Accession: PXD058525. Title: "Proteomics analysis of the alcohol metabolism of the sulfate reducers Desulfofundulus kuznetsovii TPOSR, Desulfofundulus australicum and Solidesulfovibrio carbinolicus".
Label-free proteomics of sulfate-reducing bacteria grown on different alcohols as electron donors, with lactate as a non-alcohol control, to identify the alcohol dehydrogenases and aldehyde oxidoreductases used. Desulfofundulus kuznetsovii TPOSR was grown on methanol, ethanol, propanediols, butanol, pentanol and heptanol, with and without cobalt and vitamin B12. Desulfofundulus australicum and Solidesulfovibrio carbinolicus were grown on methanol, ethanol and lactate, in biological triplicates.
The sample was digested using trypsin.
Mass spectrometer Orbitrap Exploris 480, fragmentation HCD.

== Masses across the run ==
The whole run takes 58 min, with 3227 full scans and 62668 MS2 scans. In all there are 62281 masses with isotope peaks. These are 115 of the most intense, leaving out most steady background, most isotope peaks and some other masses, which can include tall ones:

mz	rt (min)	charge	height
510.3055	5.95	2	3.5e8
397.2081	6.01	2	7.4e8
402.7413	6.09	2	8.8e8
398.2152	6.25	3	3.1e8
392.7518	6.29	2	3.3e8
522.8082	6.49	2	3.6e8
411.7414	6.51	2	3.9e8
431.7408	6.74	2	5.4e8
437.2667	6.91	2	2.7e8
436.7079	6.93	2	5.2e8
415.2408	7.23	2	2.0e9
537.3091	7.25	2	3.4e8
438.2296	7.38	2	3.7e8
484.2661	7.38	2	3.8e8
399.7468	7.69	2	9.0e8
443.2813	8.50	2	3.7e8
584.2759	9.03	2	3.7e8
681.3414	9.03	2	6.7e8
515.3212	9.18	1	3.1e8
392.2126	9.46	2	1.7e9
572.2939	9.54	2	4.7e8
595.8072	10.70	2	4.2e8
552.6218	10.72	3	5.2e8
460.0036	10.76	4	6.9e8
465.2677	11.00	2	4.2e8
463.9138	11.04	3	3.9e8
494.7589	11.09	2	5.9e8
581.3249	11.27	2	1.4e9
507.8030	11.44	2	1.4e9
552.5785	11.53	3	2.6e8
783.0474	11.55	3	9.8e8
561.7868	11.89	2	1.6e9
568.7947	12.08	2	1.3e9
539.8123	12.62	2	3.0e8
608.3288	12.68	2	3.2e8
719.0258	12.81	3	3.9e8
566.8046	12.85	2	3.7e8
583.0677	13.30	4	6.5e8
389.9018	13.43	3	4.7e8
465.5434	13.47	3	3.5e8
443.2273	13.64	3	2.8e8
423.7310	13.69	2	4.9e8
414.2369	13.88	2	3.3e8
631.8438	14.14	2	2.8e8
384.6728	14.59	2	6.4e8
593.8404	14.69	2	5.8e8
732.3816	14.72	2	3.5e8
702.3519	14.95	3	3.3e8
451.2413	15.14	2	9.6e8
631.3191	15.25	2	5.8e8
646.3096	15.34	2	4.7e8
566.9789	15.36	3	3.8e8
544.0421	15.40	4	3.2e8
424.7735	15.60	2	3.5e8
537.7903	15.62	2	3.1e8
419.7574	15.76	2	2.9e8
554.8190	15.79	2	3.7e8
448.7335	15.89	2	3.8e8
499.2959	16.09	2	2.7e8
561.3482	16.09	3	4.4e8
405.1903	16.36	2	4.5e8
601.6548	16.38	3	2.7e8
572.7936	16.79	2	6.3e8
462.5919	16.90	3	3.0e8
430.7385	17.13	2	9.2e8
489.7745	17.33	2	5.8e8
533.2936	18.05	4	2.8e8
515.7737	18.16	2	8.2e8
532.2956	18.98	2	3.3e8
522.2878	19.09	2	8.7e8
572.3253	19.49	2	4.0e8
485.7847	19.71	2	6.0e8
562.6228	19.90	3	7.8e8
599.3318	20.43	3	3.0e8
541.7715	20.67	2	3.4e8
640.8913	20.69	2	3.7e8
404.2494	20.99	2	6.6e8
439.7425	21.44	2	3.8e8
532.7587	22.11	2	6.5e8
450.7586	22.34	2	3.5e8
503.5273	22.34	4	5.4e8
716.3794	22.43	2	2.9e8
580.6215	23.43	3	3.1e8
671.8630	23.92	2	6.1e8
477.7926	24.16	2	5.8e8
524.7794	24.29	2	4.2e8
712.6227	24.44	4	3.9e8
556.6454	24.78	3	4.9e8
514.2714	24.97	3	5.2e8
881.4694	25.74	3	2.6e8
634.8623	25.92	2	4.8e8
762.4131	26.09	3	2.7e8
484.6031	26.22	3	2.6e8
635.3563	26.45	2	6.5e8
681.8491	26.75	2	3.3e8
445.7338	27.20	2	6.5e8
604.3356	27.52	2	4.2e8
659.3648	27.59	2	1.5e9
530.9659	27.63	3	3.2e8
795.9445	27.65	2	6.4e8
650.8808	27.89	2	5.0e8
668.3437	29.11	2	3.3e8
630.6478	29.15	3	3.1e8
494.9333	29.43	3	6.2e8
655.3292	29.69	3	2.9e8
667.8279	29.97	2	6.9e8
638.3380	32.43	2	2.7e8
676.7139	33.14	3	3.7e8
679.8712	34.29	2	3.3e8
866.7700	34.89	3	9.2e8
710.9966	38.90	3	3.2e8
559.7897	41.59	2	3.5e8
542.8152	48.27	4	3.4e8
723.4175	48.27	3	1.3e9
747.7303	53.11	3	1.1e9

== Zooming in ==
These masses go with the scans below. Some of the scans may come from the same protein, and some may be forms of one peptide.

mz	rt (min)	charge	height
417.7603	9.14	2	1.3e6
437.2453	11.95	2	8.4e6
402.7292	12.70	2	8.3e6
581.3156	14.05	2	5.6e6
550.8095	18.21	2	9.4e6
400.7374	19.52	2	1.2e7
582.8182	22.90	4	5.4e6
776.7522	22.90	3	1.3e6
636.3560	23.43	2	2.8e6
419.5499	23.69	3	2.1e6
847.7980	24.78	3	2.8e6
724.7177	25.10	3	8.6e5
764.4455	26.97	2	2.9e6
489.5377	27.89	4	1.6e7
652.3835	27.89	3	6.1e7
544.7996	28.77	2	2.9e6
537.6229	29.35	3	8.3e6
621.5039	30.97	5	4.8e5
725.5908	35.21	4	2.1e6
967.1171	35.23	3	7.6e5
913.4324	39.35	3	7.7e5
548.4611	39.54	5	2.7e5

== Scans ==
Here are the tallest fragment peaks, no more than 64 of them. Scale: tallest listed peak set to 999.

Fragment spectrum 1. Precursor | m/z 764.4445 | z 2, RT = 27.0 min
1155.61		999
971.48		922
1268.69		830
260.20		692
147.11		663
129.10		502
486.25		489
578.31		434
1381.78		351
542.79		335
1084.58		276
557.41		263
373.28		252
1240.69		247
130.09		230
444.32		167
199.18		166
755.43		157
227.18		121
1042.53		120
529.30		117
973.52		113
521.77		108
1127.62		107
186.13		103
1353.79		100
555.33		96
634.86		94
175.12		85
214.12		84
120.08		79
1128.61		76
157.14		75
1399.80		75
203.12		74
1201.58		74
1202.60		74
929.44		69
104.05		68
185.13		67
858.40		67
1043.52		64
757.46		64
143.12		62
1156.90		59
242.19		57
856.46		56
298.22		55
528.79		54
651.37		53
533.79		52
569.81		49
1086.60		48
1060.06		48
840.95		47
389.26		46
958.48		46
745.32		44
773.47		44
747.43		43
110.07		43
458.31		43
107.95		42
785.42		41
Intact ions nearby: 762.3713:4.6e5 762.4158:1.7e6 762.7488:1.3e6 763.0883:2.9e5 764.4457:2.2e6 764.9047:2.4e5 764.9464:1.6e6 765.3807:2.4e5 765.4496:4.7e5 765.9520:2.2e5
Peak annotations:
| m/z | ion |
|---|---|
| 1155.61 | b11 |
| 971.48 | b9 |
| 1268.69 | b12 |
| 260.20 | y2 |
| 147.11 | y1 |
| 129.10 | y1-H2O |
| 486.25 | b9++ |
| 578.31 | b11++ |
| 1381.78 | b13 |
| 542.79 | b10++ |
| 1084.58 | b10 |
| 557.41 | y5 |
| 373.28 | y3 |
| 130.09 | y1-NH3 |
| 444.32 | y4 |
| 199.18 | a2 |
| 755.43 | precursor-H2O++ |
| 227.18 | b2 |
| 1127.62 | a11 |
| 1353.79 | a13 |
| 555.33 | b5 |
| 634.86 | b12++ |
| 157.14 | internal-LA-CO |
| 185.13 | internal-LA |
| 242.19 | y2-H2O |
| 856.46 | b8 |
| 298.22 | internal-LAL |
| 651.37 | y12++ |
| 533.79 | b10-H2O++ |
| 773.47 | y7 |
Best candidate: IIGRDAETDLALLK [near certain, 99%]
From: Probable periplasmic serine endoprotease DegP-like (C3Y92_07075, A0A4P6HKI1, Solidesulfovibrio carbinolicus)

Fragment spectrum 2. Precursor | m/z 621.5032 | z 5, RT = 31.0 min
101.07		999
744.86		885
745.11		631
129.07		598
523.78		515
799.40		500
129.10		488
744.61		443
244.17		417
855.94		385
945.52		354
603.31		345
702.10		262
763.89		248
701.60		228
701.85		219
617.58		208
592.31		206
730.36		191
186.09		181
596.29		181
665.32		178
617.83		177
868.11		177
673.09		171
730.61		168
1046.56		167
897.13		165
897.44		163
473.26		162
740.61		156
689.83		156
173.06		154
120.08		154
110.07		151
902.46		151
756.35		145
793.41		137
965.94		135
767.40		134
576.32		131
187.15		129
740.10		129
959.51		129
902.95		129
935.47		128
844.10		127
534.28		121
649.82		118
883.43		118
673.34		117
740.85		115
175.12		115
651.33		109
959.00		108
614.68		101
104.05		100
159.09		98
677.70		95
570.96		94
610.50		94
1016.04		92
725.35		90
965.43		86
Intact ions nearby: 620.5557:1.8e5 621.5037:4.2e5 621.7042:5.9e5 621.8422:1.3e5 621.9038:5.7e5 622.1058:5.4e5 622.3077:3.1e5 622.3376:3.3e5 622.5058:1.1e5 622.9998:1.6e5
Peak annotations: none
Best candidate: no peptide assigned

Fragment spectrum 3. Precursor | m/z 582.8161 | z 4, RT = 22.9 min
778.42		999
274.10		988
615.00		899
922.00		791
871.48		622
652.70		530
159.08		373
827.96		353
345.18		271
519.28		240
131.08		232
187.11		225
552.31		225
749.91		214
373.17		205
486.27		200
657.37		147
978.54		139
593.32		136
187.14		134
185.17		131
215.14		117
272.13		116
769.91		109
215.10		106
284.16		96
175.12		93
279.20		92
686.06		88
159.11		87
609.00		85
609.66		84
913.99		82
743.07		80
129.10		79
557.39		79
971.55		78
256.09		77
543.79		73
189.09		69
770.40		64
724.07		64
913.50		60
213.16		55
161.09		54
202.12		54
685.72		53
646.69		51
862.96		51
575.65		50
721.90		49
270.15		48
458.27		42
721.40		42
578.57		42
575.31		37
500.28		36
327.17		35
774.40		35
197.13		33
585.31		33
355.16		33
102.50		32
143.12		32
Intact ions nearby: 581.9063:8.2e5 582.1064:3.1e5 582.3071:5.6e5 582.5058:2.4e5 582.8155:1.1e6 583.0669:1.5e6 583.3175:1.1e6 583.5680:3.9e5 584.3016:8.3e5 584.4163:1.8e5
Peak annotations:
| m/z | ion |
|---|---|
| 778.42 | y14++ |
| 274.10 | b3 |
| 615.00 | y17+++ |
| 922.00 | y17++ |
| 871.48 | y16++ |
| 652.70 | y18+++ |
| 159.08 | b2 |
| 827.96 | y15++ |
| 345.18 | a4 |
| 519.28 | y14+++ |
| 131.08 | a2 |
| 187.11 | internal-SV |
| 552.31 | y15+++ |
| 749.91 | y13++ |
| 373.17 | b4 |
| 486.27 | y8++ |
| 657.37 | y11++ |
| 978.54 | y18++ |
| 593.32 | y10++ |
| 187.14 | internal-IT-CO |
| 185.17 | internal-VI-CO |
| 215.14 | internal-IT |
| 272.13 | internal-GDV |
| 769.91 | y14-NH3++ |
| 215.10 | internal-DV |
| 175.12 | y1 |
| 279.20 | y4++ |
| 686.06 | y19+++ iso1 |
| 159.11 | internal-SV-CO |
| 743.07 | y21+++ |
| 557.39 | y4 |
| 971.55 | y8 |
| 256.09 | b3-H2O |
| 543.79 | y9++ |
| 189.09 | internal-TS |
| 724.07 | y20+++ |
| 213.16 | internal-VI |
| 161.09 | internal-TS-CO |
| 685.72 | y19+++ |
| 862.96 | y16-NH3++ |
| 721.90 | y12++ iso1 |
| 721.40 | y12++ |
| 500.28 | y13+++ |
| 197.13 | internal-IT-H2O |
| 355.16 | b4-H2O |
Best candidate: TGDVITSVGGQKVDNANDLLRR [near certain, 99%]
From: Probable periplasmic serine endoprotease DegP-like (C3Y92_07075, A0A4P6HKI1, Solidesulfovibrio carbinolicus)

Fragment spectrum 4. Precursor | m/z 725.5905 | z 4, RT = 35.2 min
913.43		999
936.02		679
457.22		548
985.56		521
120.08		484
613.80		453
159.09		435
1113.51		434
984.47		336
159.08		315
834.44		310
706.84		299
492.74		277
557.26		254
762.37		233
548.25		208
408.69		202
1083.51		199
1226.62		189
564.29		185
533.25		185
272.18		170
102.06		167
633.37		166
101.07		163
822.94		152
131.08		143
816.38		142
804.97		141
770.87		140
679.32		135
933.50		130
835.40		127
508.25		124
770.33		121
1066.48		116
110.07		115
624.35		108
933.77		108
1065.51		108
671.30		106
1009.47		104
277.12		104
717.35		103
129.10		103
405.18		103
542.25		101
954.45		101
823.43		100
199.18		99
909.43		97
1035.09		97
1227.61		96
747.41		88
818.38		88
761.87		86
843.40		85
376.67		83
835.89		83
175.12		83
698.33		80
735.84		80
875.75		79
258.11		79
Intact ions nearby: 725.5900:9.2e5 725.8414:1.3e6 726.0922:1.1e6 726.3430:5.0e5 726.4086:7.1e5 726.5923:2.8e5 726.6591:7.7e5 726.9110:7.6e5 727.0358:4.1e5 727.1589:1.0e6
Peak annotations:
| m/z | ion |
|---|---|
| 913.43 | y7 |
| 457.22 | y7++ |
| 120.08 | F immonium |
| 613.80 | y10++ |
| 159.09 | W immonium |
| 1113.51 | y9 |
| 984.47 | y8 |
| 159.08 | b2 |
| 706.84 | y11++ |
| 492.74 | y8++ |
| 557.26 | y9++ |
| 762.37 | y12-NH3++ |
| 548.25 | y9-H2O++ |
| 408.69 | y6++ |
| 1083.51 | b10 |
| 564.29 | y4 |
| 533.25 | b10-H2O++ |
| 102.06 | E immonium |
| 101.07 | Q immonium |
| 131.08 | a2 |
| 816.38 | y6 |
| 770.87 | y12++ |
| 679.32 | y5 |
| 835.40 | y13++ |
| 770.33 | b7 |
| 1066.48 | b10-NH3 |
| 110.07 | H immonium |
| 1065.51 | y17++ |
| 671.30 | b12-H2O++ |
| 277.12 | internal-EF |
| 405.18 | internal-FEQ |
| 542.25 | b10++ |
| 954.45 | b9 |
| 761.87 | y12-H2O++ |
| 376.67 | b7-H2O++ |
| 175.12 | y1 |
| 698.33 | y11-NH3++ |
| 258.11 | internal-EQ |
Best candidate: TGTNQMHLAEFEQWIEAPHDNFQR [near certain, 99%]
From: ABC-type transport auxiliary lipoprotein component domain-containing protein (C3Y92_05465, A0A4P6HZA6, Solidesulfovibrio carbinolicus)

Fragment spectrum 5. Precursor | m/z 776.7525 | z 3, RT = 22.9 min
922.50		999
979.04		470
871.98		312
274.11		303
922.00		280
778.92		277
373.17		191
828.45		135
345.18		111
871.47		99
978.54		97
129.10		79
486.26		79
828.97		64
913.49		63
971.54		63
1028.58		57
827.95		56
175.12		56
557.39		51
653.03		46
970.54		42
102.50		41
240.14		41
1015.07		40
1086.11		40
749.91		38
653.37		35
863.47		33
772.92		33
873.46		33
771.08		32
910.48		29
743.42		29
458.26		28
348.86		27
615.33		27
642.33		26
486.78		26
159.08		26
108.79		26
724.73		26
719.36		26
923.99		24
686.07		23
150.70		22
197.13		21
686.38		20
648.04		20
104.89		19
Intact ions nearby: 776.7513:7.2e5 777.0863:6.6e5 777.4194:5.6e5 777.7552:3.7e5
The same neutral mass as scan 3, at another charge and at about the same time. Shared peaks include scan 3's y1, y4, y8, y13++, y15++, y16++, y17++ and y18++.
Peak annotations:
| m/z | ion |
|---|---|
| 274.11 | b3 |
| 922.00 | y17++ |
| 373.17 | b4 |
| 345.18 | a4 |
| 871.47 | y16++ |
| 978.54 | y18++ |
| 486.26 | b5 |
| 913.49 | y17-NH3++ |
| 971.54 | y8 |
| 827.95 | y15++ |
| 175.12 | y1 |
| 557.39 | y4 |
| 749.91 | y13++ |
| 771.08 | precursor-NH3+++ |
| 458.26 | a5 |
| 159.08 | b2 |
Best candidate: TGDVITSVGGQKVDNANDLLRR [very likely, 90%]
From: Probable periplasmic serine endoprotease DegP-like (C3Y92_07075, A0A4P6HKI1, Solidesulfovibrio carbinolicus)

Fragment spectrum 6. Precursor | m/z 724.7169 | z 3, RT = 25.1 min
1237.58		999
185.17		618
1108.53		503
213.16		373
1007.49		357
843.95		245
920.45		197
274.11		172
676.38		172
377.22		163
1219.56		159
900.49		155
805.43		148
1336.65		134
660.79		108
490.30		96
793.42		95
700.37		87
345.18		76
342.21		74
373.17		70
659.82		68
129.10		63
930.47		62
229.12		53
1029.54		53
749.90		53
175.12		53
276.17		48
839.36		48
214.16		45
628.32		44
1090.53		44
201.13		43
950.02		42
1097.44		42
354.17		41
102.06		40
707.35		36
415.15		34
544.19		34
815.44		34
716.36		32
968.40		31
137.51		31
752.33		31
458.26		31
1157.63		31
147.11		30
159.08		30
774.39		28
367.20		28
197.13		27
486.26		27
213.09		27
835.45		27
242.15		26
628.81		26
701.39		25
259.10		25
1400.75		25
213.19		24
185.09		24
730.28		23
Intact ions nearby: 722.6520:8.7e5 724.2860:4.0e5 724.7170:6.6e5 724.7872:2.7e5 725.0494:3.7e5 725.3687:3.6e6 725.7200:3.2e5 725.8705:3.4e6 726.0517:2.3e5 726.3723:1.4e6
Relative to scan 3, this peptide measures about 156.11 Da lighter. Recurring here: that scan's b2, b3, b4 and y1. Moved by the same mass, divided by the ion's charge: scan 3's y8 to 815.44 (y7 here), y14++ to 700.37 (y13++ here), y15++ to 749.90 (y14++ here), y16++ to 793.42 (y15++ here), y17++ to 843.95 (y16++ here).
Peak annotations:
| m/z | ion |
|---|---|
| 843.95 | y16++ |
| 274.11 | b3 |
| 900.49 | y17++ |
| 793.42 | y15++ |
| 700.37 | y13++ |
| 345.18 | a4 |
| 373.17 | b4 |
| 930.47 | y8 |
| 1029.54 | y9 |
| 749.90 | y14++ |
| 175.12 | y1 |
| 950.02 | y18++ |
| 815.44 | y7 |
| 458.26 | a5 |
| 1157.63 | y10 |
| 159.08 | b2 |
| 486.26 | b5 |
| 835.45 | y16-NH3++ |
| 701.39 | y6 |
Best candidate: TGDVITSVGGQKVDNANDLLR [near certain, 99%]
From: Probable periplasmic serine endoprotease DegP-like (C3Y92_07075, A0A4P6HKI1, Solidesulfovibrio carbinolicus)
Apparently also in the isolation window: IVETSDEWITTR [z=2] - b2 213.16, y2 276.17, b3 342.21, y3 377.22, y4 490.30, y5 676.38, y6 805.43, y7 920.45, y8 1007.49, y9 1108.53, y10 1237.58, y11 1336.65

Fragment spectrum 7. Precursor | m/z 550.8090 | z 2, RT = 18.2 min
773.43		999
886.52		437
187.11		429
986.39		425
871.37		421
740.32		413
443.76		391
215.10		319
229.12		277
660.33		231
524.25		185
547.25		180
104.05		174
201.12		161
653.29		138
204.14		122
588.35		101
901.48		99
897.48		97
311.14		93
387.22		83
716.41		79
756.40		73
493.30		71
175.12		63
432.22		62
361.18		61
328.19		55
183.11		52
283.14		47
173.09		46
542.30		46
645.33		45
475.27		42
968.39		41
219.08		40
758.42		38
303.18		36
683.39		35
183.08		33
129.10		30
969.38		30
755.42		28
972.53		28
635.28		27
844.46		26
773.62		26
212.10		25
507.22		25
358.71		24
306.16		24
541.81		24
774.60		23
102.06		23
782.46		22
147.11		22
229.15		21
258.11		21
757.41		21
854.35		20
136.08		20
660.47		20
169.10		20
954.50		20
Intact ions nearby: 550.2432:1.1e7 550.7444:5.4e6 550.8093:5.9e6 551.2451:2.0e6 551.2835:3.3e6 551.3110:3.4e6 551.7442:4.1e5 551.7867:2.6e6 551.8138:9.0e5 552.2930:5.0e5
Peak annotations:
| m/z | ion |
|---|---|
| 773.43 | y7 |
| 886.52 | y8 |
| 187.11 | a2 |
| 443.76 | y8++ |
| 215.10 | b2 |
| 204.14 | y2 |
| 588.35 | y5 |
| 897.48 | b8 |
| 387.22 | y7++ |
| 716.41 | y6 |
| 493.30 | y9++ |
| 328.19 | b3 |
| 542.30 | precursor-NH3++ |
| 475.27 | y4 |
| 129.10 | y1-H2O |
| 755.42 | y7-H2O |
| 358.71 | y6++ |
| 541.81 | precursor-H2O++ |
| 782.46 | b7 |
| 147.11 | y1 |
| 954.50 | b9 |
Best candidate: DVIGQLRDGK [near certain, 99%]
From: Probable periplasmic serine endoprotease DegP-like (C3Y92_07075, A0A4P6HKI1, Solidesulfovibrio carbinolicus)
Apparently also in the isolation window: IDMSEYGER [z=2] - y1 175.12, b2 229.12, y3 361.18, y4 524.25, y5 653.29, y6 740.32, y7 871.37, y8 986.39

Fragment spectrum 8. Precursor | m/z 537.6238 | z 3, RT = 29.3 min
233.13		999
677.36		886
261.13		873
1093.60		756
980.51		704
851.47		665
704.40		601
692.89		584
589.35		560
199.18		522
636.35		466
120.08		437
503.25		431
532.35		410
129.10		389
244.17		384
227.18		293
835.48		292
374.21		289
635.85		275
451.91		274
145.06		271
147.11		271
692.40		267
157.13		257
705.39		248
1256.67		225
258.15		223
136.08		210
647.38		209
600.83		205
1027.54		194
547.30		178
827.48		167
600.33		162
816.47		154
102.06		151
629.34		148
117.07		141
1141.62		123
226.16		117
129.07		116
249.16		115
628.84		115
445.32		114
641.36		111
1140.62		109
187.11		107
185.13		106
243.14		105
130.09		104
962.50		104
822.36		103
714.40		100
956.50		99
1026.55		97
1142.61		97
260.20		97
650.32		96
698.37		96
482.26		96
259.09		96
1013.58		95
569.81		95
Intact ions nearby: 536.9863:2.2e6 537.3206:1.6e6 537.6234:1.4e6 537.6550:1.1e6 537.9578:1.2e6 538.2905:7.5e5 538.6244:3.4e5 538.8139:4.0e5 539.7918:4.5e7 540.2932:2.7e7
Peak annotations:
| m/z | ion |
|---|---|
| 677.36 | y12++ |
| 1093.60 | y10 |
| 980.51 | y9 |
| 851.47 | y8 |
| 704.40 | y7 |
| 120.08 | F immonium |
| 503.25 | internal-PYLE |
| 532.35 | y5 |
| 129.10 | y1-H2O |
| 374.21 | internal-LPY |
| 451.91 | y12+++ |
| 145.06 | b2 |
| 147.11 | y1 |
| 1256.67 | y11 |
| 258.15 | b3 |
| 136.08 | Y immonium |
| 647.38 | y6 |
| 547.30 | y10++ |
| 102.06 | E immonium |
| 629.34 | y11++ iso1 |
| 117.07 | a2 |
| 628.84 | y11++ |
| 445.32 | y4 |
| 130.09 | y1-NH3 |
| 962.50 | y9-H2O |
| 260.20 | y2 |
| 650.32 | internal-PYLEF |
Best candidate: SGLPYLEFGDSGKLK [near certain, 99%]
From: Probable periplasmic serine endoprotease DegP-like (C3Y92_07075, A0A4P6HKI1, Solidesulfovibrio carbinolicus)

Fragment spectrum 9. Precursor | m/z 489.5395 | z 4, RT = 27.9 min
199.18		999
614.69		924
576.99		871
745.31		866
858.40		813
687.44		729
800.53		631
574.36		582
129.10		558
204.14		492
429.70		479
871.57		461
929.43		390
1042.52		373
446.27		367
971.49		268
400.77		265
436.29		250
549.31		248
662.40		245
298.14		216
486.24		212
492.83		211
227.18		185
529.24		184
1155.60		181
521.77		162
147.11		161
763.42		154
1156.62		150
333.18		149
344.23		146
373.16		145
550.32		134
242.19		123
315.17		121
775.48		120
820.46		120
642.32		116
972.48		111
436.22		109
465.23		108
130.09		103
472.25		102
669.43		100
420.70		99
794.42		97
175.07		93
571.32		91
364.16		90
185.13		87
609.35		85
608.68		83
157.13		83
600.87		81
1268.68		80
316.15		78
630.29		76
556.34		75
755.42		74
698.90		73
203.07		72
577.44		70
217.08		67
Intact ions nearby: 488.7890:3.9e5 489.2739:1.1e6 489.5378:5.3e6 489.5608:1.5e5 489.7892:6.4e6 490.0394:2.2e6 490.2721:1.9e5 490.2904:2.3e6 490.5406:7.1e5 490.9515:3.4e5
Against scan 1, this peptide measures about 427.25 Da heavier. The peaks in common include scan 1's b2, b9, b9++, b11, b12 and y1. Shifted by that mass: scan 1's y2 to 687.44 (y6 here), y3 to 800.53 (y7 here), y4 to 871.57 (y8 here).
Peak annotations:
| m/z | ion |
|---|---|
| 199.18 | a2 |
| 614.69 | y17+++ |
| 576.99 | y16+++ |
| 687.44 | y6 |
| 800.53 | y7 |
| 574.36 | y5 |
| 129.10 | y1-H2O |
| 204.14 | y2 |
| 871.57 | y8 |
| 446.27 | y4 |
| 971.49 | b9 |
| 400.77 | y7++ |
| 436.29 | y8++ |
| 486.24 | b9++ |
| 492.83 | y9++ |
| 227.18 | b2 |
| 1155.60 | b11 |
| 147.11 | y1 |
| 333.18 | y3 |
| 344.23 | y6++ |
| 242.19 | internal-LK |
| 315.17 | y3-H2O |
| 130.09 | y1-NH3 |
| 669.43 | y6-H2O |
| 185.13 | internal-LA |
| 157.13 | internal-LA-CO |
| 600.87 | y11++ |
| 1268.68 | b12 |
| 316.15 | y3-NH3 |
| 556.34 | y5-H2O |
| 217.08 | internal-TD |
Best candidate: IIGRDAETDLALLKIEGK [near certain, 99%]
From: Probable periplasmic serine endoprotease DegP-like (C3Y92_07075, A0A4P6HKI1, Solidesulfovibrio carbinolicus)
Apparently also in the isolation window: DSLLISMAK [z=2] - b2 203.07, y4 436.22, y5 549.31, y6 662.40, y7 775.48

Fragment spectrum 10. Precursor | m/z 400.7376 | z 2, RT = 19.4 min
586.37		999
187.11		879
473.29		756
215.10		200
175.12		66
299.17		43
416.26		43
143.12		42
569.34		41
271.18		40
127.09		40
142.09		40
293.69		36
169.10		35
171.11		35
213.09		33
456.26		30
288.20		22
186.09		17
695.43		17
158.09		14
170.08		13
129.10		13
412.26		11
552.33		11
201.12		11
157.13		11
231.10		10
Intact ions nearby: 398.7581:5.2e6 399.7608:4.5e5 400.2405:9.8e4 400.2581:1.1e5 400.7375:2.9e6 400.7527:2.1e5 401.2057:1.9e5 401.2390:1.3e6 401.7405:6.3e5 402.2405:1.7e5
Relative to scan 7, the neutral mass is about 300.14 Da lighter. The peaks in common include that scan's b2. Shifted by that mass: that scan's y4 to 175.12 (y1 here), y5 to 288.20 (y2 here), y6 to 416.26 (y3 here), y7 to 473.29 (y4 here), y8 to 586.37 (y5 here).
Peak annotations:
| m/z | ion |
|---|---|
| 586.37 | y5 |
| 187.11 | a2 |
| 473.29 | y4 |
| 215.10 | b2 |
| 175.12 | y1 |
| 299.17 | internal-IGQ |
| 416.26 | y3 |
| 143.12 | internal-IG-CO |
| 569.34 | y5-NH3 |
| 271.18 | y2-NH3 |
| 293.69 | y5++ |
| 171.11 | internal-IG |
| 456.26 | y4-NH3 |
| 288.20 | y2 |
| 186.09 | internal-GQ |
| 158.09 | y1-NH3 |
| 412.26 | internal-IGQL |
Best candidate: DVIGQLR [near certain, 99%]
From: Probable periplasmic serine endoprotease DegP-like (C3Y92_07075, A0A4P6HKI1, Solidesulfovibrio carbinolicus)

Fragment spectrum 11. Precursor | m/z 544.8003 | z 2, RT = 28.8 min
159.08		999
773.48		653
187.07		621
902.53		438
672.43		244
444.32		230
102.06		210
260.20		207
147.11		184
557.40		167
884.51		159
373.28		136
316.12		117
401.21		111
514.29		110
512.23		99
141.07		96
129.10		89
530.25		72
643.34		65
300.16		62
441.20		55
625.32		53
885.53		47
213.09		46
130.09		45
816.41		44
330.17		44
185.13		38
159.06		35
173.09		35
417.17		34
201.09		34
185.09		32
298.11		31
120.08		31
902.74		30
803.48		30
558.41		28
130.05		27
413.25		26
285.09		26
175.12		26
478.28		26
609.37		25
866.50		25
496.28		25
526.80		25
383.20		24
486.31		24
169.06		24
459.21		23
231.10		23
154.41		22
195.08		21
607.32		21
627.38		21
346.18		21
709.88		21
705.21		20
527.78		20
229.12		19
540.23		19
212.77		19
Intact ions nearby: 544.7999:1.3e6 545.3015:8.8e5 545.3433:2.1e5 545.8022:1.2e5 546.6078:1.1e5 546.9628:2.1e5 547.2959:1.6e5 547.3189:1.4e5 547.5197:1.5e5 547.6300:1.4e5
Compared with scan 1, the neutral mass is about 439.29 Da lighter. The peaks in common include scan 1's y1, y2, y3, y4, y5 and y7. Moved by the same mass: that scan's b8 to 417.17 (b4 here).
Peak annotations:
| m/z | ion |
|---|---|
| 159.08 | a2 |
| 773.48 | y7 |
| 187.07 | b2 |
| 902.53 | y8 |
| 672.43 | y6 |
| 444.32 | y4 |
| 102.06 | E immonium |
| 260.20 | y2 |
| 147.11 | y1 |
| 557.40 | y5 |
| 884.51 | y8-H2O |
| 373.28 | y3 |
| 316.12 | b3 |
| 401.21 | internal-TDLA |
| 129.10 | y1-H2O |
| 300.16 | internal-DLA |
| 213.09 | internal-ET-H2O |
| 130.09 | y1-NH3 |
| 330.17 | internal-TDL |
| 185.13 | internal-LA |
| 173.09 | internal-AE-CO |
| 417.17 | b4 |
| 201.09 | internal-AE |
| 298.11 | b3-H2O |
| 413.25 | internal-DLAL |
| 478.28 | y9-H2O++ |
| 169.06 | b2-H2O |
| 459.21 | internal-ETDL |
| 231.10 | internal-ET |
Best candidate: DAETDLALLK [near certain, 99%]
From: Probable periplasmic serine endoprotease DegP-like (C3Y92_07075, A0A4P6HKI1, Solidesulfovibrio carbinolicus)

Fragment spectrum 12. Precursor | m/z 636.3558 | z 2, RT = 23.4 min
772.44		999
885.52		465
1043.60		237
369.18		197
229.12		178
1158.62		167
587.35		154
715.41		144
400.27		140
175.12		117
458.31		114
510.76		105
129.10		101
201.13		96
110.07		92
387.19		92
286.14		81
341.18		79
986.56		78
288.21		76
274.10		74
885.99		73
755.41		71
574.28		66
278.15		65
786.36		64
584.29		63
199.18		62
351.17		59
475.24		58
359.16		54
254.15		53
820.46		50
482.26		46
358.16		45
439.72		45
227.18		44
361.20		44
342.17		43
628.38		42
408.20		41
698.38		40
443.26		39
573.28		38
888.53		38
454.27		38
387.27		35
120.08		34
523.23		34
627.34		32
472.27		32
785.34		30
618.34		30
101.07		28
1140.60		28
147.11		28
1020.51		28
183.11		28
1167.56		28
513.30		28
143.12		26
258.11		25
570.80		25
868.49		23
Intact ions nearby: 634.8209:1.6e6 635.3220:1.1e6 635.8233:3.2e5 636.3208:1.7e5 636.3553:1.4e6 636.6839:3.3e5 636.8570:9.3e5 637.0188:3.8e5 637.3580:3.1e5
Peak annotations:
| m/z | ion |
|---|---|
| 772.44 | y7 |
| 885.52 | y8 |
| 1043.60 | y10 |
| 369.18 | b4-H2O |
| 229.12 | b2 |
| 1158.62 | y11 |
| 587.35 | y5 |
| 715.41 | y6 |
| 175.12 | y1 |
| 458.31 | y4 |
| 201.13 | a2 |
| 387.19 | b4 |
| 286.14 | b3 |
| 986.56 | y9 |
| 288.21 | y2 |
| 274.10 | internal-DGT |
| 755.41 | y7-NH3 |
| 482.26 | b5-H2O |
| 698.38 | y6-NH3 |
| 443.26 | y8++ |
| 387.27 | y3 |
| 627.34 | precursor-H2O++ |
| 101.07 | Q immonium |
| 1140.60 | y11-H2O |
| 513.30 | y10-H2O++ |
| 258.11 | internal-QE |
| 570.80 | y11-H2O++ |
| 868.49 | y8-NH3 |
Best candidate: LDGTLGQEAVLR [near certain, 99%]
From: ABC-type transport auxiliary lipoprotein component domain-containing protein (C3Y92_05465, A0A4P6HZA6, Solidesulfovibrio carbinolicus)

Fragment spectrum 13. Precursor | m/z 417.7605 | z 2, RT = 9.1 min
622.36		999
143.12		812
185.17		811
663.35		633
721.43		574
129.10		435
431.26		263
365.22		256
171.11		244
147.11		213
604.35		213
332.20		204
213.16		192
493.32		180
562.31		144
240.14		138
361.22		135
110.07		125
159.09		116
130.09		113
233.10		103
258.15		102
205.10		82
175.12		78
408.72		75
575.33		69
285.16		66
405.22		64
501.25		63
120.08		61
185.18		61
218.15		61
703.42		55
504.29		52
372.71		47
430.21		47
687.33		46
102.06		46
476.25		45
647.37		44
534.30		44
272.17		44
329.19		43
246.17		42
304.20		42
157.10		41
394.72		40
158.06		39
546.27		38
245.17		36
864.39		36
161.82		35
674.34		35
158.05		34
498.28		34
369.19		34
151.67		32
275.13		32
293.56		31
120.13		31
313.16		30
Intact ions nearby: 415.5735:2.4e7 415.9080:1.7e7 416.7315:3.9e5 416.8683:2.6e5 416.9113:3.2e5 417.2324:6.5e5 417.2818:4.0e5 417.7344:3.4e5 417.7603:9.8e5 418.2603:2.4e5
Peak annotations:
| m/z | ion |
|---|---|
| 622.36 | y5 |
| 185.17 | a2 |
| 721.43 | y6 |
| 129.10 | y1-H2O |
| 365.22 | y3 |
| 147.11 | y1 |
| 604.35 | y5-H2O |
| 213.16 | b2 |
| 493.32 | y4 |
| 361.22 | y6++ |
| 130.09 | y1-NH3 |
| 405.22 | internal-EKF |
| 120.08 | F immonium |
| 218.15 | y2 |
| 703.42 | y6-H2O |
| 102.06 | E immonium |
| 476.25 | internal-EKFA |
Best candidate: LVEKFAK [near certain, 98%]
From: ABC-type transport auxiliary lipoprotein component domain-containing protein (C3Y92_05465, A0A4P6HZA6, Solidesulfovibrio carbinolicus)

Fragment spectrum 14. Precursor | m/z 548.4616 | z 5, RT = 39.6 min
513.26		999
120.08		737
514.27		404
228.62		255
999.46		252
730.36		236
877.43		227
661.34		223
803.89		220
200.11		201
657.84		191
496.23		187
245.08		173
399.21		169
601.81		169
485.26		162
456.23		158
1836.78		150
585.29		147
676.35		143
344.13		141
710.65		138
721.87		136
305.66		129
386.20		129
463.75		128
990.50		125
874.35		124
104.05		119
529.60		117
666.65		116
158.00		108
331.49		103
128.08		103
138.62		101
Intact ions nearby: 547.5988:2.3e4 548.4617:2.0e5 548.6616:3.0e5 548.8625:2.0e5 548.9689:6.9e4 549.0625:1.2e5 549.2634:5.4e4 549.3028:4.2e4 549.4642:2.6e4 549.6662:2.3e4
Peak annotations:
| m/z | ion |
|---|---|
| 513.26 | b6 |
| 120.08 | F immonium |
| 514.27 | y5 |
| 228.62 | b5++ |
| 999.46 | y16++ |
| 730.36 | y12++ |
| 877.43 | y14++ |
| 661.34 | y6 |
| 803.89 | y13++ |
| 200.11 | b4++ |
| 496.23 | b6-NH3 |
| 245.08 | internal-DE |
| 399.21 | b4 |
| 601.81 | y10++ |
| 485.26 | a6 |
| 456.23 | b5 |
| 585.29 | y14+++ |
| 305.66 | b7++ |
| 463.75 | y8++ |
| 104.05 | M immonium |
| 666.65 | y16+++ |
Best candidate: RGGQGGPMDEFFEQFEKHFGPQGR [near certain, 99%]
From: Probable periplasmic serine endoprotease DegP-like (C3Y92_07075, A0A4P6HKI1, Solidesulfovibrio carbinolicus)

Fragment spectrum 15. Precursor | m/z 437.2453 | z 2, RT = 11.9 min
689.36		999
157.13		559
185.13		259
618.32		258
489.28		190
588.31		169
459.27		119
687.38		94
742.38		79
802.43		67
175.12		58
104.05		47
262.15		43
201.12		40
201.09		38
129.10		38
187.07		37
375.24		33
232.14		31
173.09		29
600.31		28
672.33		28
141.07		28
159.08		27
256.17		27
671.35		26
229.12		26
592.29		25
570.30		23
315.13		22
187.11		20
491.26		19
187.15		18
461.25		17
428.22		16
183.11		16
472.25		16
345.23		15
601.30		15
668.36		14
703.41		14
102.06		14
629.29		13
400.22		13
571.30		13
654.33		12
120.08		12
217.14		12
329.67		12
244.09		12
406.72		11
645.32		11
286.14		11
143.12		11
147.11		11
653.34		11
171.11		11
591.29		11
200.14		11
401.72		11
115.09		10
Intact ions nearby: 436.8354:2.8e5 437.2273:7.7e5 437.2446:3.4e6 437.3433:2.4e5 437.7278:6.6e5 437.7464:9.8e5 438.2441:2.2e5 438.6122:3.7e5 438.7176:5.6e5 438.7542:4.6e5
Peak annotations:
| m/z | ion |
|---|---|
| 689.36 | y6 |
| 157.13 | a2 |
| 185.13 | b2 |
| 618.32 | y5 |
| 489.28 | y4 |
| 175.12 | y1 |
| 262.15 | y2 |
| 201.12 | internal-LS |
| 201.09 | internal-AE |
| 375.24 | y3 |
| 173.09 | internal-AE-CO |
| 600.31 | y5-H2O |
| 672.33 | y6-NH3 |
| 256.17 | b3 |
| 671.35 | y6-H2O |
| 315.13 | internal-AEN |
| 428.22 | internal-LAEN |
| 183.11 | internal-LS-H2O |
| 472.25 | y4-NH3 |
| 601.30 | y5-NH3 |
| 102.06 | E immonium |
| 244.09 | internal-EN |
| 401.72 | y7++ |
Best candidate: ALAENLSR [near certain, 99%]
From: ABC-type transport auxiliary lipoprotein component domain-containing protein (C3Y92_05465, A0A4P6HZA6, Solidesulfovibrio carbinolicus)
Apparently also in the isolation window: ADVENLGR [z=2] - b2 187.07, y2 232.14, b3 286.14, y3 345.23, y4 459.27, y5 588.31, y6 687.38

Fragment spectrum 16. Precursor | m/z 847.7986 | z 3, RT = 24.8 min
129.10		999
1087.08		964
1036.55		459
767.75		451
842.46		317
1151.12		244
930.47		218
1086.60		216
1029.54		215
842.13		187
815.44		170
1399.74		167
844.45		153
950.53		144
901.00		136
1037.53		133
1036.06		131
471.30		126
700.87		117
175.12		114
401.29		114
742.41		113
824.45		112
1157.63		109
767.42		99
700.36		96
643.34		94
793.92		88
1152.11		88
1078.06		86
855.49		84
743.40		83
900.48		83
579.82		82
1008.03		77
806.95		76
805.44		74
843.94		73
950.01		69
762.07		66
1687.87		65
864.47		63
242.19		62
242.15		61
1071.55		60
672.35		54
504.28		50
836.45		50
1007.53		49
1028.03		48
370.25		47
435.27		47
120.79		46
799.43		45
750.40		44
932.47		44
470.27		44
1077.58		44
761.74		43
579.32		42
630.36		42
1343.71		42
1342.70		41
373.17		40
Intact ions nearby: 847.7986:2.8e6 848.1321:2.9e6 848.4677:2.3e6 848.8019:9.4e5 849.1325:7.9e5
Against scan 6, the neutral mass is about 369.25 Da heavier. Recurring here: scan 6's y7, y8, y9, y10, y13++, y16++, y17++ and y18++. Shifted by that mass: that scan's b3 to 643.34 (b7 here), b4 to 742.41 (b8 here), b5 to 855.49 (b9 here).
Peak annotations:
| m/z | ion |
|---|---|
| 842.46 | precursor-NH3+++ iso1 |
| 930.47 | y8 |
| 1029.54 | y9 |
| 842.13 | precursor-NH3+++ |
| 815.44 | y7 |
| 1399.74 | y13 |
| 1036.06 | y20++ |
| 471.30 | b5 |
| 175.12 | y1 |
| 401.29 | y3 |
| 742.41 | b8 |
| 1157.63 | y10 |
| 700.36 | y13++ |
| 643.34 | b7 |
| 1078.06 | y21-NH3++ |
| 855.49 | b9 |
| 900.48 | y17++ |
| 1008.03 | y19++ iso1 |
| 843.94 | y16++ |
| 950.01 | y18++ |
| 242.15 | b3 |
| 1007.53 | y19++ |
| 370.25 | b4 |
| 1077.58 | y21-H2O++ |
| 579.32 | y10++ |
| 630.36 | y5 |
| 1342.70 | y12 |
| 373.17 | internal-TGDV |
Best candidate: AGIKTGDVITSVGGQKVDNANDLLR [near certain, 99%]
From: Probable periplasmic serine endoprotease DegP-like (C3Y92_07075, A0A4P6HKI1, Solidesulfovibrio carbinolicus)

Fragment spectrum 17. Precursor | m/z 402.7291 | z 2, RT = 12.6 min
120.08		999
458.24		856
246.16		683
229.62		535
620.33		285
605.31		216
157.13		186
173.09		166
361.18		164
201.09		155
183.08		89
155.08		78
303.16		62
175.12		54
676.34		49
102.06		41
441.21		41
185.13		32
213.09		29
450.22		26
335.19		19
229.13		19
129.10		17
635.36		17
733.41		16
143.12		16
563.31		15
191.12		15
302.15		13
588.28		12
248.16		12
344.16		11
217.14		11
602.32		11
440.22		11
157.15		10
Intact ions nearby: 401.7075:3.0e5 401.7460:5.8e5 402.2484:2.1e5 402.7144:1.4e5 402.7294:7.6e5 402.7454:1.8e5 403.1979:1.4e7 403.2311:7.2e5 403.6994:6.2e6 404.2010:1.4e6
Peak annotations:
| m/z | ion |
|---|---|
| 620.33 | y6 |
| 157.13 | a2 |
| 185.13 | b2 |
| 450.22 | y4 |
| 335.19 | y3 |
| 129.10 | y1-H2O |
| 733.41 | y7 |
| 563.31 | y5 |
| 302.15 | y6-NH3++ |
| 248.16 | y2 |
| 602.32 | y6-H2O |
Best candidate: ALGLDSTK [very likely, 90%]
From: Probable periplasmic serine endoprotease DegP-like (C3Y92_07075, A0A4P6HKI1, Solidesulfovibrio carbinolicus)
Apparently also in the isolation window: EAFPDAR [z=2] - y1 175.12, b2 201.09, y2 246.16, y3 361.18, y4 458.24, y5 605.31, y6 676.34

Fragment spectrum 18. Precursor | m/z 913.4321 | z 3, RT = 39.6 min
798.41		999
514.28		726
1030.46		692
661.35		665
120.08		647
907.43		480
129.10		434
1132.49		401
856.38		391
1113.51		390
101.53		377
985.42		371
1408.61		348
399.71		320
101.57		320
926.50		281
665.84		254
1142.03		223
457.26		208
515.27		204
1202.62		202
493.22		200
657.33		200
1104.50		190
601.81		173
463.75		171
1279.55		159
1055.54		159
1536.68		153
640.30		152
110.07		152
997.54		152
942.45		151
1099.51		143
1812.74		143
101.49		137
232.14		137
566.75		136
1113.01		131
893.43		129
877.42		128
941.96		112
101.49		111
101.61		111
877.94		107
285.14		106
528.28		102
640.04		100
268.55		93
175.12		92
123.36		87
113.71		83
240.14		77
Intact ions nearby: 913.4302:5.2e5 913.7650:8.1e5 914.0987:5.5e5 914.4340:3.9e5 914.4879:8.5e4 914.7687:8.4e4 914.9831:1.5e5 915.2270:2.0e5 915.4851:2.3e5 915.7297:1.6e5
Same neutral mass as scan 14, in a different charge state and at about the same time. Shared peaks include that scan's y5, y6, y8++, y10++ and y14++.
Peak annotations:
| m/z | ion |
|---|---|
| 798.41 | y7 |
| 514.28 | y5 |
| 1030.46 | b18-H2O++ |
| 661.35 | y6 |
| 120.08 | F immonium |
| 907.43 | precursor-H2O+++ |
| 1132.49 | b11 |
| 856.38 | b9 |
| 1113.51 | y18++ |
| 985.42 | b10 |
| 1408.61 | b13 |
| 399.71 | y7++ |
| 926.50 | y8 |
| 665.84 | y11++ |
| 1142.03 | y19++ |
| 457.26 | y4 |
| 1202.62 | y10 |
| 493.22 | b10++ |
| 657.33 | y11-NH3++ |
| 1104.50 | b19-NH3++ |
| 601.81 | y10++ |
| 463.75 | y8++ |
| 1279.55 | b12 |
| 1055.54 | y9 |
| 1536.68 | b14 |
| 110.07 | H immonium |
| 942.45 | y15++ iso1 |
| 232.14 | y2 |
| 566.75 | b11++ |
| 1113.01 | b19++ |
| 877.42 | y14++ |
| 941.96 | y15++ |
| 285.14 | internal-HF |
| 528.28 | y9++ |
| 175.12 | y1 |
Best candidate: RGGQGGPMDEFFEQFEKHFGPQGR [near certain, 99%]
From: Probable periplasmic serine endoprotease DegP-like (C3Y92_07075, A0A4P6HKI1, Solidesulfovibrio carbinolicus)

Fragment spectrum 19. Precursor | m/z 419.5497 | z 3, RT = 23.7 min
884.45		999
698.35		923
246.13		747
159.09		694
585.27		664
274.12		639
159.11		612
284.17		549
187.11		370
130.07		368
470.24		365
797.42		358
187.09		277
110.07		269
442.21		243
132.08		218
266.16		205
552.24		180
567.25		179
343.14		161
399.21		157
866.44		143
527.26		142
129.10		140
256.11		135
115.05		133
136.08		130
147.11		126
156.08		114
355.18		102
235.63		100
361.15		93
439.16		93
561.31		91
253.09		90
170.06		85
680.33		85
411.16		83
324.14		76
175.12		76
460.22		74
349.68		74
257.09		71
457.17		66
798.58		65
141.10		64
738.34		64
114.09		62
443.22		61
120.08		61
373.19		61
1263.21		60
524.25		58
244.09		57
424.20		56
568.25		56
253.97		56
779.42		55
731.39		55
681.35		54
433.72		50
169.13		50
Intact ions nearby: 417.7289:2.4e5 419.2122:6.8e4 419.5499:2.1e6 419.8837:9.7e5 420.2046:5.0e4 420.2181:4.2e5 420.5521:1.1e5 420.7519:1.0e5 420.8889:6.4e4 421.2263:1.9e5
Peak annotations:
| m/z | ion |
|---|---|
| 884.45 | y8 |
| 698.35 | y6 |
| 246.13 | internal-SW-CO |
| 159.09 | W immonium |
| 585.27 | y5 |
| 274.12 | internal-SW |
| 159.11 | a2 |
| 284.17 | y2 |
| 187.11 | b2 |
| 470.24 | y4 |
| 797.42 | y7 |
| 110.07 | H immonium |
| 442.21 | b4-H2O |
| 266.16 | y2-H2O |
| 567.25 | y5-H2O |
| 343.14 | internal-SWS-H2O |
| 399.21 | y3 |
| 866.44 | y8-H2O |
| 527.26 | y9-NH3++ |
| 129.10 | y1-H2O |
| 256.11 | internal-SW-H2O |
| 147.11 | y1 |
| 355.18 | b3-H2O |
| 235.63 | y4++ |
| 361.15 | internal-SWS |
| 439.16 | internal-DADH |
| 253.09 | internal-DH |
| 680.33 | y6-H2O |
| 460.22 | b4 |
| 349.68 | y6++ |
| 373.19 | b3 |
| 568.25 | y5-NH3 |
| 779.42 | y7-H2O |
| 433.72 | y8-H2O++ |
Best candidate: VSWSVLDADHK [near certain, 99%]
From: ABC-type transport auxiliary lipoprotein component domain-containing protein (C3Y92_05465, A0A4P6HZA6, Solidesulfovibrio carbinolicus)

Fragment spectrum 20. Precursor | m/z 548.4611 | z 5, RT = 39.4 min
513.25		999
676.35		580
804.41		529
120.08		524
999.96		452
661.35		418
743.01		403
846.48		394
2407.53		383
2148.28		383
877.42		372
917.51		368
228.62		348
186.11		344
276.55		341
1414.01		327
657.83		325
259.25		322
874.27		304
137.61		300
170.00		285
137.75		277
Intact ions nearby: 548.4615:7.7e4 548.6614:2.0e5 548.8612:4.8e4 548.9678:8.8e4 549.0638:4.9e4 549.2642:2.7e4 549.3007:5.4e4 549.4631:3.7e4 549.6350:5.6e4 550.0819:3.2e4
Same precursor as scan 14 and at about the same time. The peaks in common include scan 14's b5++, b6, y6 and y14++.
Peak annotations:
| m/z | ion |
|---|---|
| 513.25 | b6 |
| 120.08 | F immonium |
| 661.35 | y6 |
| 877.42 | y14++ |
| 228.62 | b5++ |
Best candidate: RGGQGGPMDEFFEQFEKHFGPQGR [toss-up, 60%]
From: Probable periplasmic serine endoprotease DegP-like (C3Y92_07075, A0A4P6HKI1, Solidesulfovibrio carbinolicus), if the peptide is right

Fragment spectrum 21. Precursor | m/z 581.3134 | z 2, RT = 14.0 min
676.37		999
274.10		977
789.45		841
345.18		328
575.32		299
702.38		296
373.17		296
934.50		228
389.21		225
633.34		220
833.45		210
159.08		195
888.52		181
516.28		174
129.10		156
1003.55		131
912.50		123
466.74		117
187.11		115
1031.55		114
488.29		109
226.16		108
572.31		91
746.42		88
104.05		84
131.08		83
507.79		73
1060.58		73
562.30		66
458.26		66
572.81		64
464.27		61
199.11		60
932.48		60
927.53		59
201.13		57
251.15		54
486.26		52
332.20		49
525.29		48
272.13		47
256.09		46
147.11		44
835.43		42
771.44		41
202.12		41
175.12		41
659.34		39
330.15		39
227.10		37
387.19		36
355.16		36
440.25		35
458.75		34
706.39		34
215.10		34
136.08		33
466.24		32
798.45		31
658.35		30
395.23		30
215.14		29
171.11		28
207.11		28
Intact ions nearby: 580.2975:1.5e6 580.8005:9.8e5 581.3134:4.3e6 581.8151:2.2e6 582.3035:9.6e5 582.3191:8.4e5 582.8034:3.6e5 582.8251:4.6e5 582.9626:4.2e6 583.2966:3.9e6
Against scan 6, the neutral mass is about 1010.52 Da lighter. Recurring here: that scan's b2, b3, b4 and b5. Moved by the same mass, divided by the ion's charge: that scan's y10 to 147.11 (y1 here), y17++ to 395.23 (y8++ here).
Peak annotations:
| m/z | ion |
|---|---|
| 676.37 | y7 |
| 274.10 | b3 |
| 789.45 | y8 |
| 345.18 | a4 |
| 575.32 | y6 |
| 373.17 | b4 |
| 389.21 | y4 |
| 159.08 | b2 |
| 888.52 | y9 |
| 129.10 | y1-H2O |
| 1003.55 | y10 |
| 187.11 | internal-SV |
| 488.29 | y5 |
| 572.31 | precursor-H2O++ |
| 131.08 | a2 |
| 1060.58 | y11 |
| 458.26 | a5 |
| 486.26 | b5 |
| 332.20 | y3 |
| 272.13 | internal-GDV |
| 256.09 | b3-H2O |
| 147.11 | y1 |
| 771.44 | y8-H2O |
| 659.34 | y7-NH3 |
| 355.16 | b4-H2O |
| 215.10 | internal-DV |
| 658.35 | y7-H2O |
| 395.23 | y8++ |
| 215.14 | internal-IT |
Best candidate: TGDVITSVGGQK [near certain, 99%]
From: Probable periplasmic serine endoprotease DegP-like (C3Y92_07075, A0A4P6HKI1, Solidesulfovibrio carbinolicus)
Apparently also in the isolation window: MPTSIATNATR [z=2] - y1 175.12, b3 330.15, y5 562.30, y6 633.34, y7 746.42, y8 833.45, y9 934.50, y10 1031.55

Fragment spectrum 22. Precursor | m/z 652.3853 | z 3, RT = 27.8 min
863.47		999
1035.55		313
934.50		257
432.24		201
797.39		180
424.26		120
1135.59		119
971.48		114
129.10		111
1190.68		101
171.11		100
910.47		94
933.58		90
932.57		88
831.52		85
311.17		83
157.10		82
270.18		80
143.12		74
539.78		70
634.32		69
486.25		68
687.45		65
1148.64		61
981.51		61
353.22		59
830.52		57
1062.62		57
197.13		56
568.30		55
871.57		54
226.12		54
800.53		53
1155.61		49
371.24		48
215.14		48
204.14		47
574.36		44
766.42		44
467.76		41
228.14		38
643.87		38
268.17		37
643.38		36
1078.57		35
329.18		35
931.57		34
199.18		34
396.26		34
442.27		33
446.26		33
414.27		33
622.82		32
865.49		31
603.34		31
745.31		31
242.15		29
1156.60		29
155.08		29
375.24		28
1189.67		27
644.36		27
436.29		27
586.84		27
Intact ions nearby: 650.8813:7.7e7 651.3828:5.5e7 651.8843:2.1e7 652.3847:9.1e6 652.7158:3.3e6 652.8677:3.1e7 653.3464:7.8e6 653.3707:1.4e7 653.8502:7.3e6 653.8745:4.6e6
The same neutral mass as scan 9, at another charge and at about the same time. The peaks in common include scan 9's b11, y2, y4, y5, y6, y7, y8 and y8++.
Peak annotations:
| m/z | ion |
|---|---|
| 971.48 | b9 |
| 129.10 | y1-H2O |
| 486.25 | b9++ |
| 687.45 | y6 |
| 871.57 | y8 |
| 800.53 | y7 |
| 1155.61 | b11 |
| 204.14 | y2 |
| 574.36 | y5 |
| 199.18 | a2 |
| 446.26 | y4 |
| 436.29 | y8++ |
Best candidate: IIGRDAETDLALLKIEGK [very likely, 90%]
From: Probable periplasmic serine endoprotease DegP-like (C3Y92_07075, A0A4P6HKI1, Solidesulfovibrio carbinolicus)
Apparently also in the isolation window: GVLTAPYVESIR [z=2] - b2 157.10, b3 270.18, y3 375.24, b5 442.27, y7 863.47, y8 934.50, y9 1035.55, y10 1148.64

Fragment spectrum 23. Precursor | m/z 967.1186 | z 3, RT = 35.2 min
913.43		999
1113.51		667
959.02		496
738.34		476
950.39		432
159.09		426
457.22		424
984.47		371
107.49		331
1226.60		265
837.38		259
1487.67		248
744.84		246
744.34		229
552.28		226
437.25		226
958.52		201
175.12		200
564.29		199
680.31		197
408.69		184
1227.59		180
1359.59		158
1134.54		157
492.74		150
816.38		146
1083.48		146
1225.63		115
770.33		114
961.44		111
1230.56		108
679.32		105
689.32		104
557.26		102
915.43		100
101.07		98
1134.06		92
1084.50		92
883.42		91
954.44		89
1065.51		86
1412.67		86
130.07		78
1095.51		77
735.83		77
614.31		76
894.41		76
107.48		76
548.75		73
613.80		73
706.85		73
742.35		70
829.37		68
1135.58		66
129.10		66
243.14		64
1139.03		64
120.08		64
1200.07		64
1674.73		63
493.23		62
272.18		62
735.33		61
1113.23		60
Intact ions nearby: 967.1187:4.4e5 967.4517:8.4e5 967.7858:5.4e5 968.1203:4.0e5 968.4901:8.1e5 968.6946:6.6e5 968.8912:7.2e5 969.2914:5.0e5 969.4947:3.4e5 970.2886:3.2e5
Same neutral mass as scan 4, in a different charge state and at about the same time. Recurring here: that scan's y7++, y8, y8++, y9, y9++, y10++, y11++ and y17++.
Peak annotations:
| m/z | ion |
|---|---|
| 913.43 | y7 |
| 1113.51 | y9 |
| 159.09 | W immonium |
| 457.22 | y7++ |
| 984.47 | y8 |
| 1226.60 | y10 |
| 837.38 | b14++ |
| 1487.67 | b13 |
| 744.84 | b13++ iso1 |
| 744.34 | b13++ |
| 175.12 | y1 |
| 564.29 | y4 |
| 680.31 | b12++ |
| 408.69 | y6++ |
| 1359.59 | b12 |
| 492.74 | y8++ |
| 816.38 | y6 |
| 1083.48 | b10 |
| 770.33 | b7 |
| 961.44 | precursor-NH3+++ |
| 1230.56 | b11 |
| 679.32 | y5 |
| 557.26 | y9++ |
| 101.07 | Q immonium |
| 1134.06 | y18++ |
| 883.42 | b8 |
| 954.44 | b9 |
| 1065.51 | y17++ |
| 1412.67 | y11 |
| 1095.51 | y9-H2O |
| 735.83 | b13-NH3++ |
| 614.31 | y10++ iso1 |
| 548.75 | y9-NH3++ |
| 613.80 | y10++ |
| 706.85 | y11++ |
| 243.14 | internal-IE |
| 120.08 | F immonium |
| 735.33 | b13-H2O++ |
Best candidate: TGTNQMHLAEFEQWIEAPHDNFQR [near certain, 99%]
From: ABC-type transport auxiliary lipoprotein component domain-containing protein (C3Y92_05465, A0A4P6HZA6, Solidesulfovibrio carbinolicus)

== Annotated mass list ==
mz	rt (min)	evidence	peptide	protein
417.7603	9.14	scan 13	LVEKFAK	ABC-type transport auxiliary lipoprotein component domain-containing protein (A0A4P6HZA6)
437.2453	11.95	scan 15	ALAENLSR	ABC-type transport auxiliary lipoprotein component domain-containing protein (A0A4P6HZA6)
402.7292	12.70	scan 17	ALGLDSTK	Probable periplasmic serine endoprotease DegP-like (A0A4P6HKI1)
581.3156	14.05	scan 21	TGDVITSVGGQK	Probable periplasmic serine endoprotease DegP-like (A0A4P6HKI1)
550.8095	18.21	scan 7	DVIGQLRDGK	Probable periplasmic serine endoprotease DegP-like (A0A4P6HKI1)
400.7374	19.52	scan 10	DVIGQLR	Probable periplasmic serine endoprotease DegP-like (A0A4P6HKI1)
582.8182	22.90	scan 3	TGDVITSVGGQKVDNANDLLRR	Probable periplasmic serine endoprotease DegP-like (A0A4P6HKI1)
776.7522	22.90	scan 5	TGDVITSVGGQKVDNANDLLRR	Probable periplasmic serine endoprotease DegP-like (A0A4P6HKI1)
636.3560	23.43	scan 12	LDGTLGQEAVLR	ABC-type transport auxiliary lipoprotein component domain-containing protein (A0A4P6HZA6)
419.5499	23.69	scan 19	VSWSVLDADHK	ABC-type transport auxiliary lipoprotein component domain-containing protein (A0A4P6HZA6)
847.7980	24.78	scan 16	AGIKTGDVITSVGGQKVDNANDLLR	Probable periplasmic serine endoprotease DegP-like (A0A4P6HKI1)
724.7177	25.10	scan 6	TGDVITSVGGQKVDNANDLLR	Probable periplasmic serine endoprotease DegP-like (A0A4P6HKI1)
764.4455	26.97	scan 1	IIGRDAETDLALLK	Probable periplasmic serine endoprotease DegP-like (A0A4P6HKI1)
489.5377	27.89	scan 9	IIGRDAETDLALLKIEGK	Probable periplasmic serine endoprotease DegP-like (A0A4P6HKI1)
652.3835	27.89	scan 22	IIGRDAETDLALLKIEGK	Probable periplasmic serine endoprotease DegP-like (A0A4P6HKI1)
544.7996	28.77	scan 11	DAETDLALLK	Probable periplasmic serine endoprotease DegP-like (A0A4P6HKI1)
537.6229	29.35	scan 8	SGLPYLEFGDSGKLK	Probable periplasmic serine endoprotease DegP-like (A0A4P6HKI1)
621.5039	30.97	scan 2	not assigned	-
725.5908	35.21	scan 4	TGTNQMHLAEFEQWIEAPHDNFQR	ABC-type transport auxiliary lipoprotein component domain-containing protein (A0A4P6HZA6)
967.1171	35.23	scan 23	TGTNQMHLAEFEQWIEAPHDNFQR	ABC-type transport auxiliary lipoprotein component domain-containing protein (A0A4P6HZA6)
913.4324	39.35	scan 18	RGGQGGPMDEFFEQFEKHFGPQGR	Probable periplasmic serine endoprotease DegP-like (A0A4P6HKI1)
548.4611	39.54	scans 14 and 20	RGGQGGPMDEFFEQFEKHFGPQGR	Probable periplasmic serine endoprotease DegP-like (A0A4P6HKI1)

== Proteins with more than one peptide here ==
- Scans 1, 3, 5, 6, 7, 8, 9, 10, 11, 14, 16, 17, 18, 21 and 22: 12 peptides of Probable periplasmic serine endoprotease DegP-like (C3Y92_07075, A0A4P6HKI1, Solidesulfovibrio carbinolicus). These scans cover residues 64-87, 138-170, 256-265, 286-293 and 309-334 of its 486 residues. Scan 20 may belong here too.
- Scans 4, 12, 13, 15, 19 and 23: 5 peptides of ABC-type transport auxiliary lipoprotein component domain-containing protein (C3Y92_05465, A0A4P6HZA6, Solidesulfovibrio carbinolicus). These scans cover residues 76-107, 136-158 and 186-192 of its 201 residues.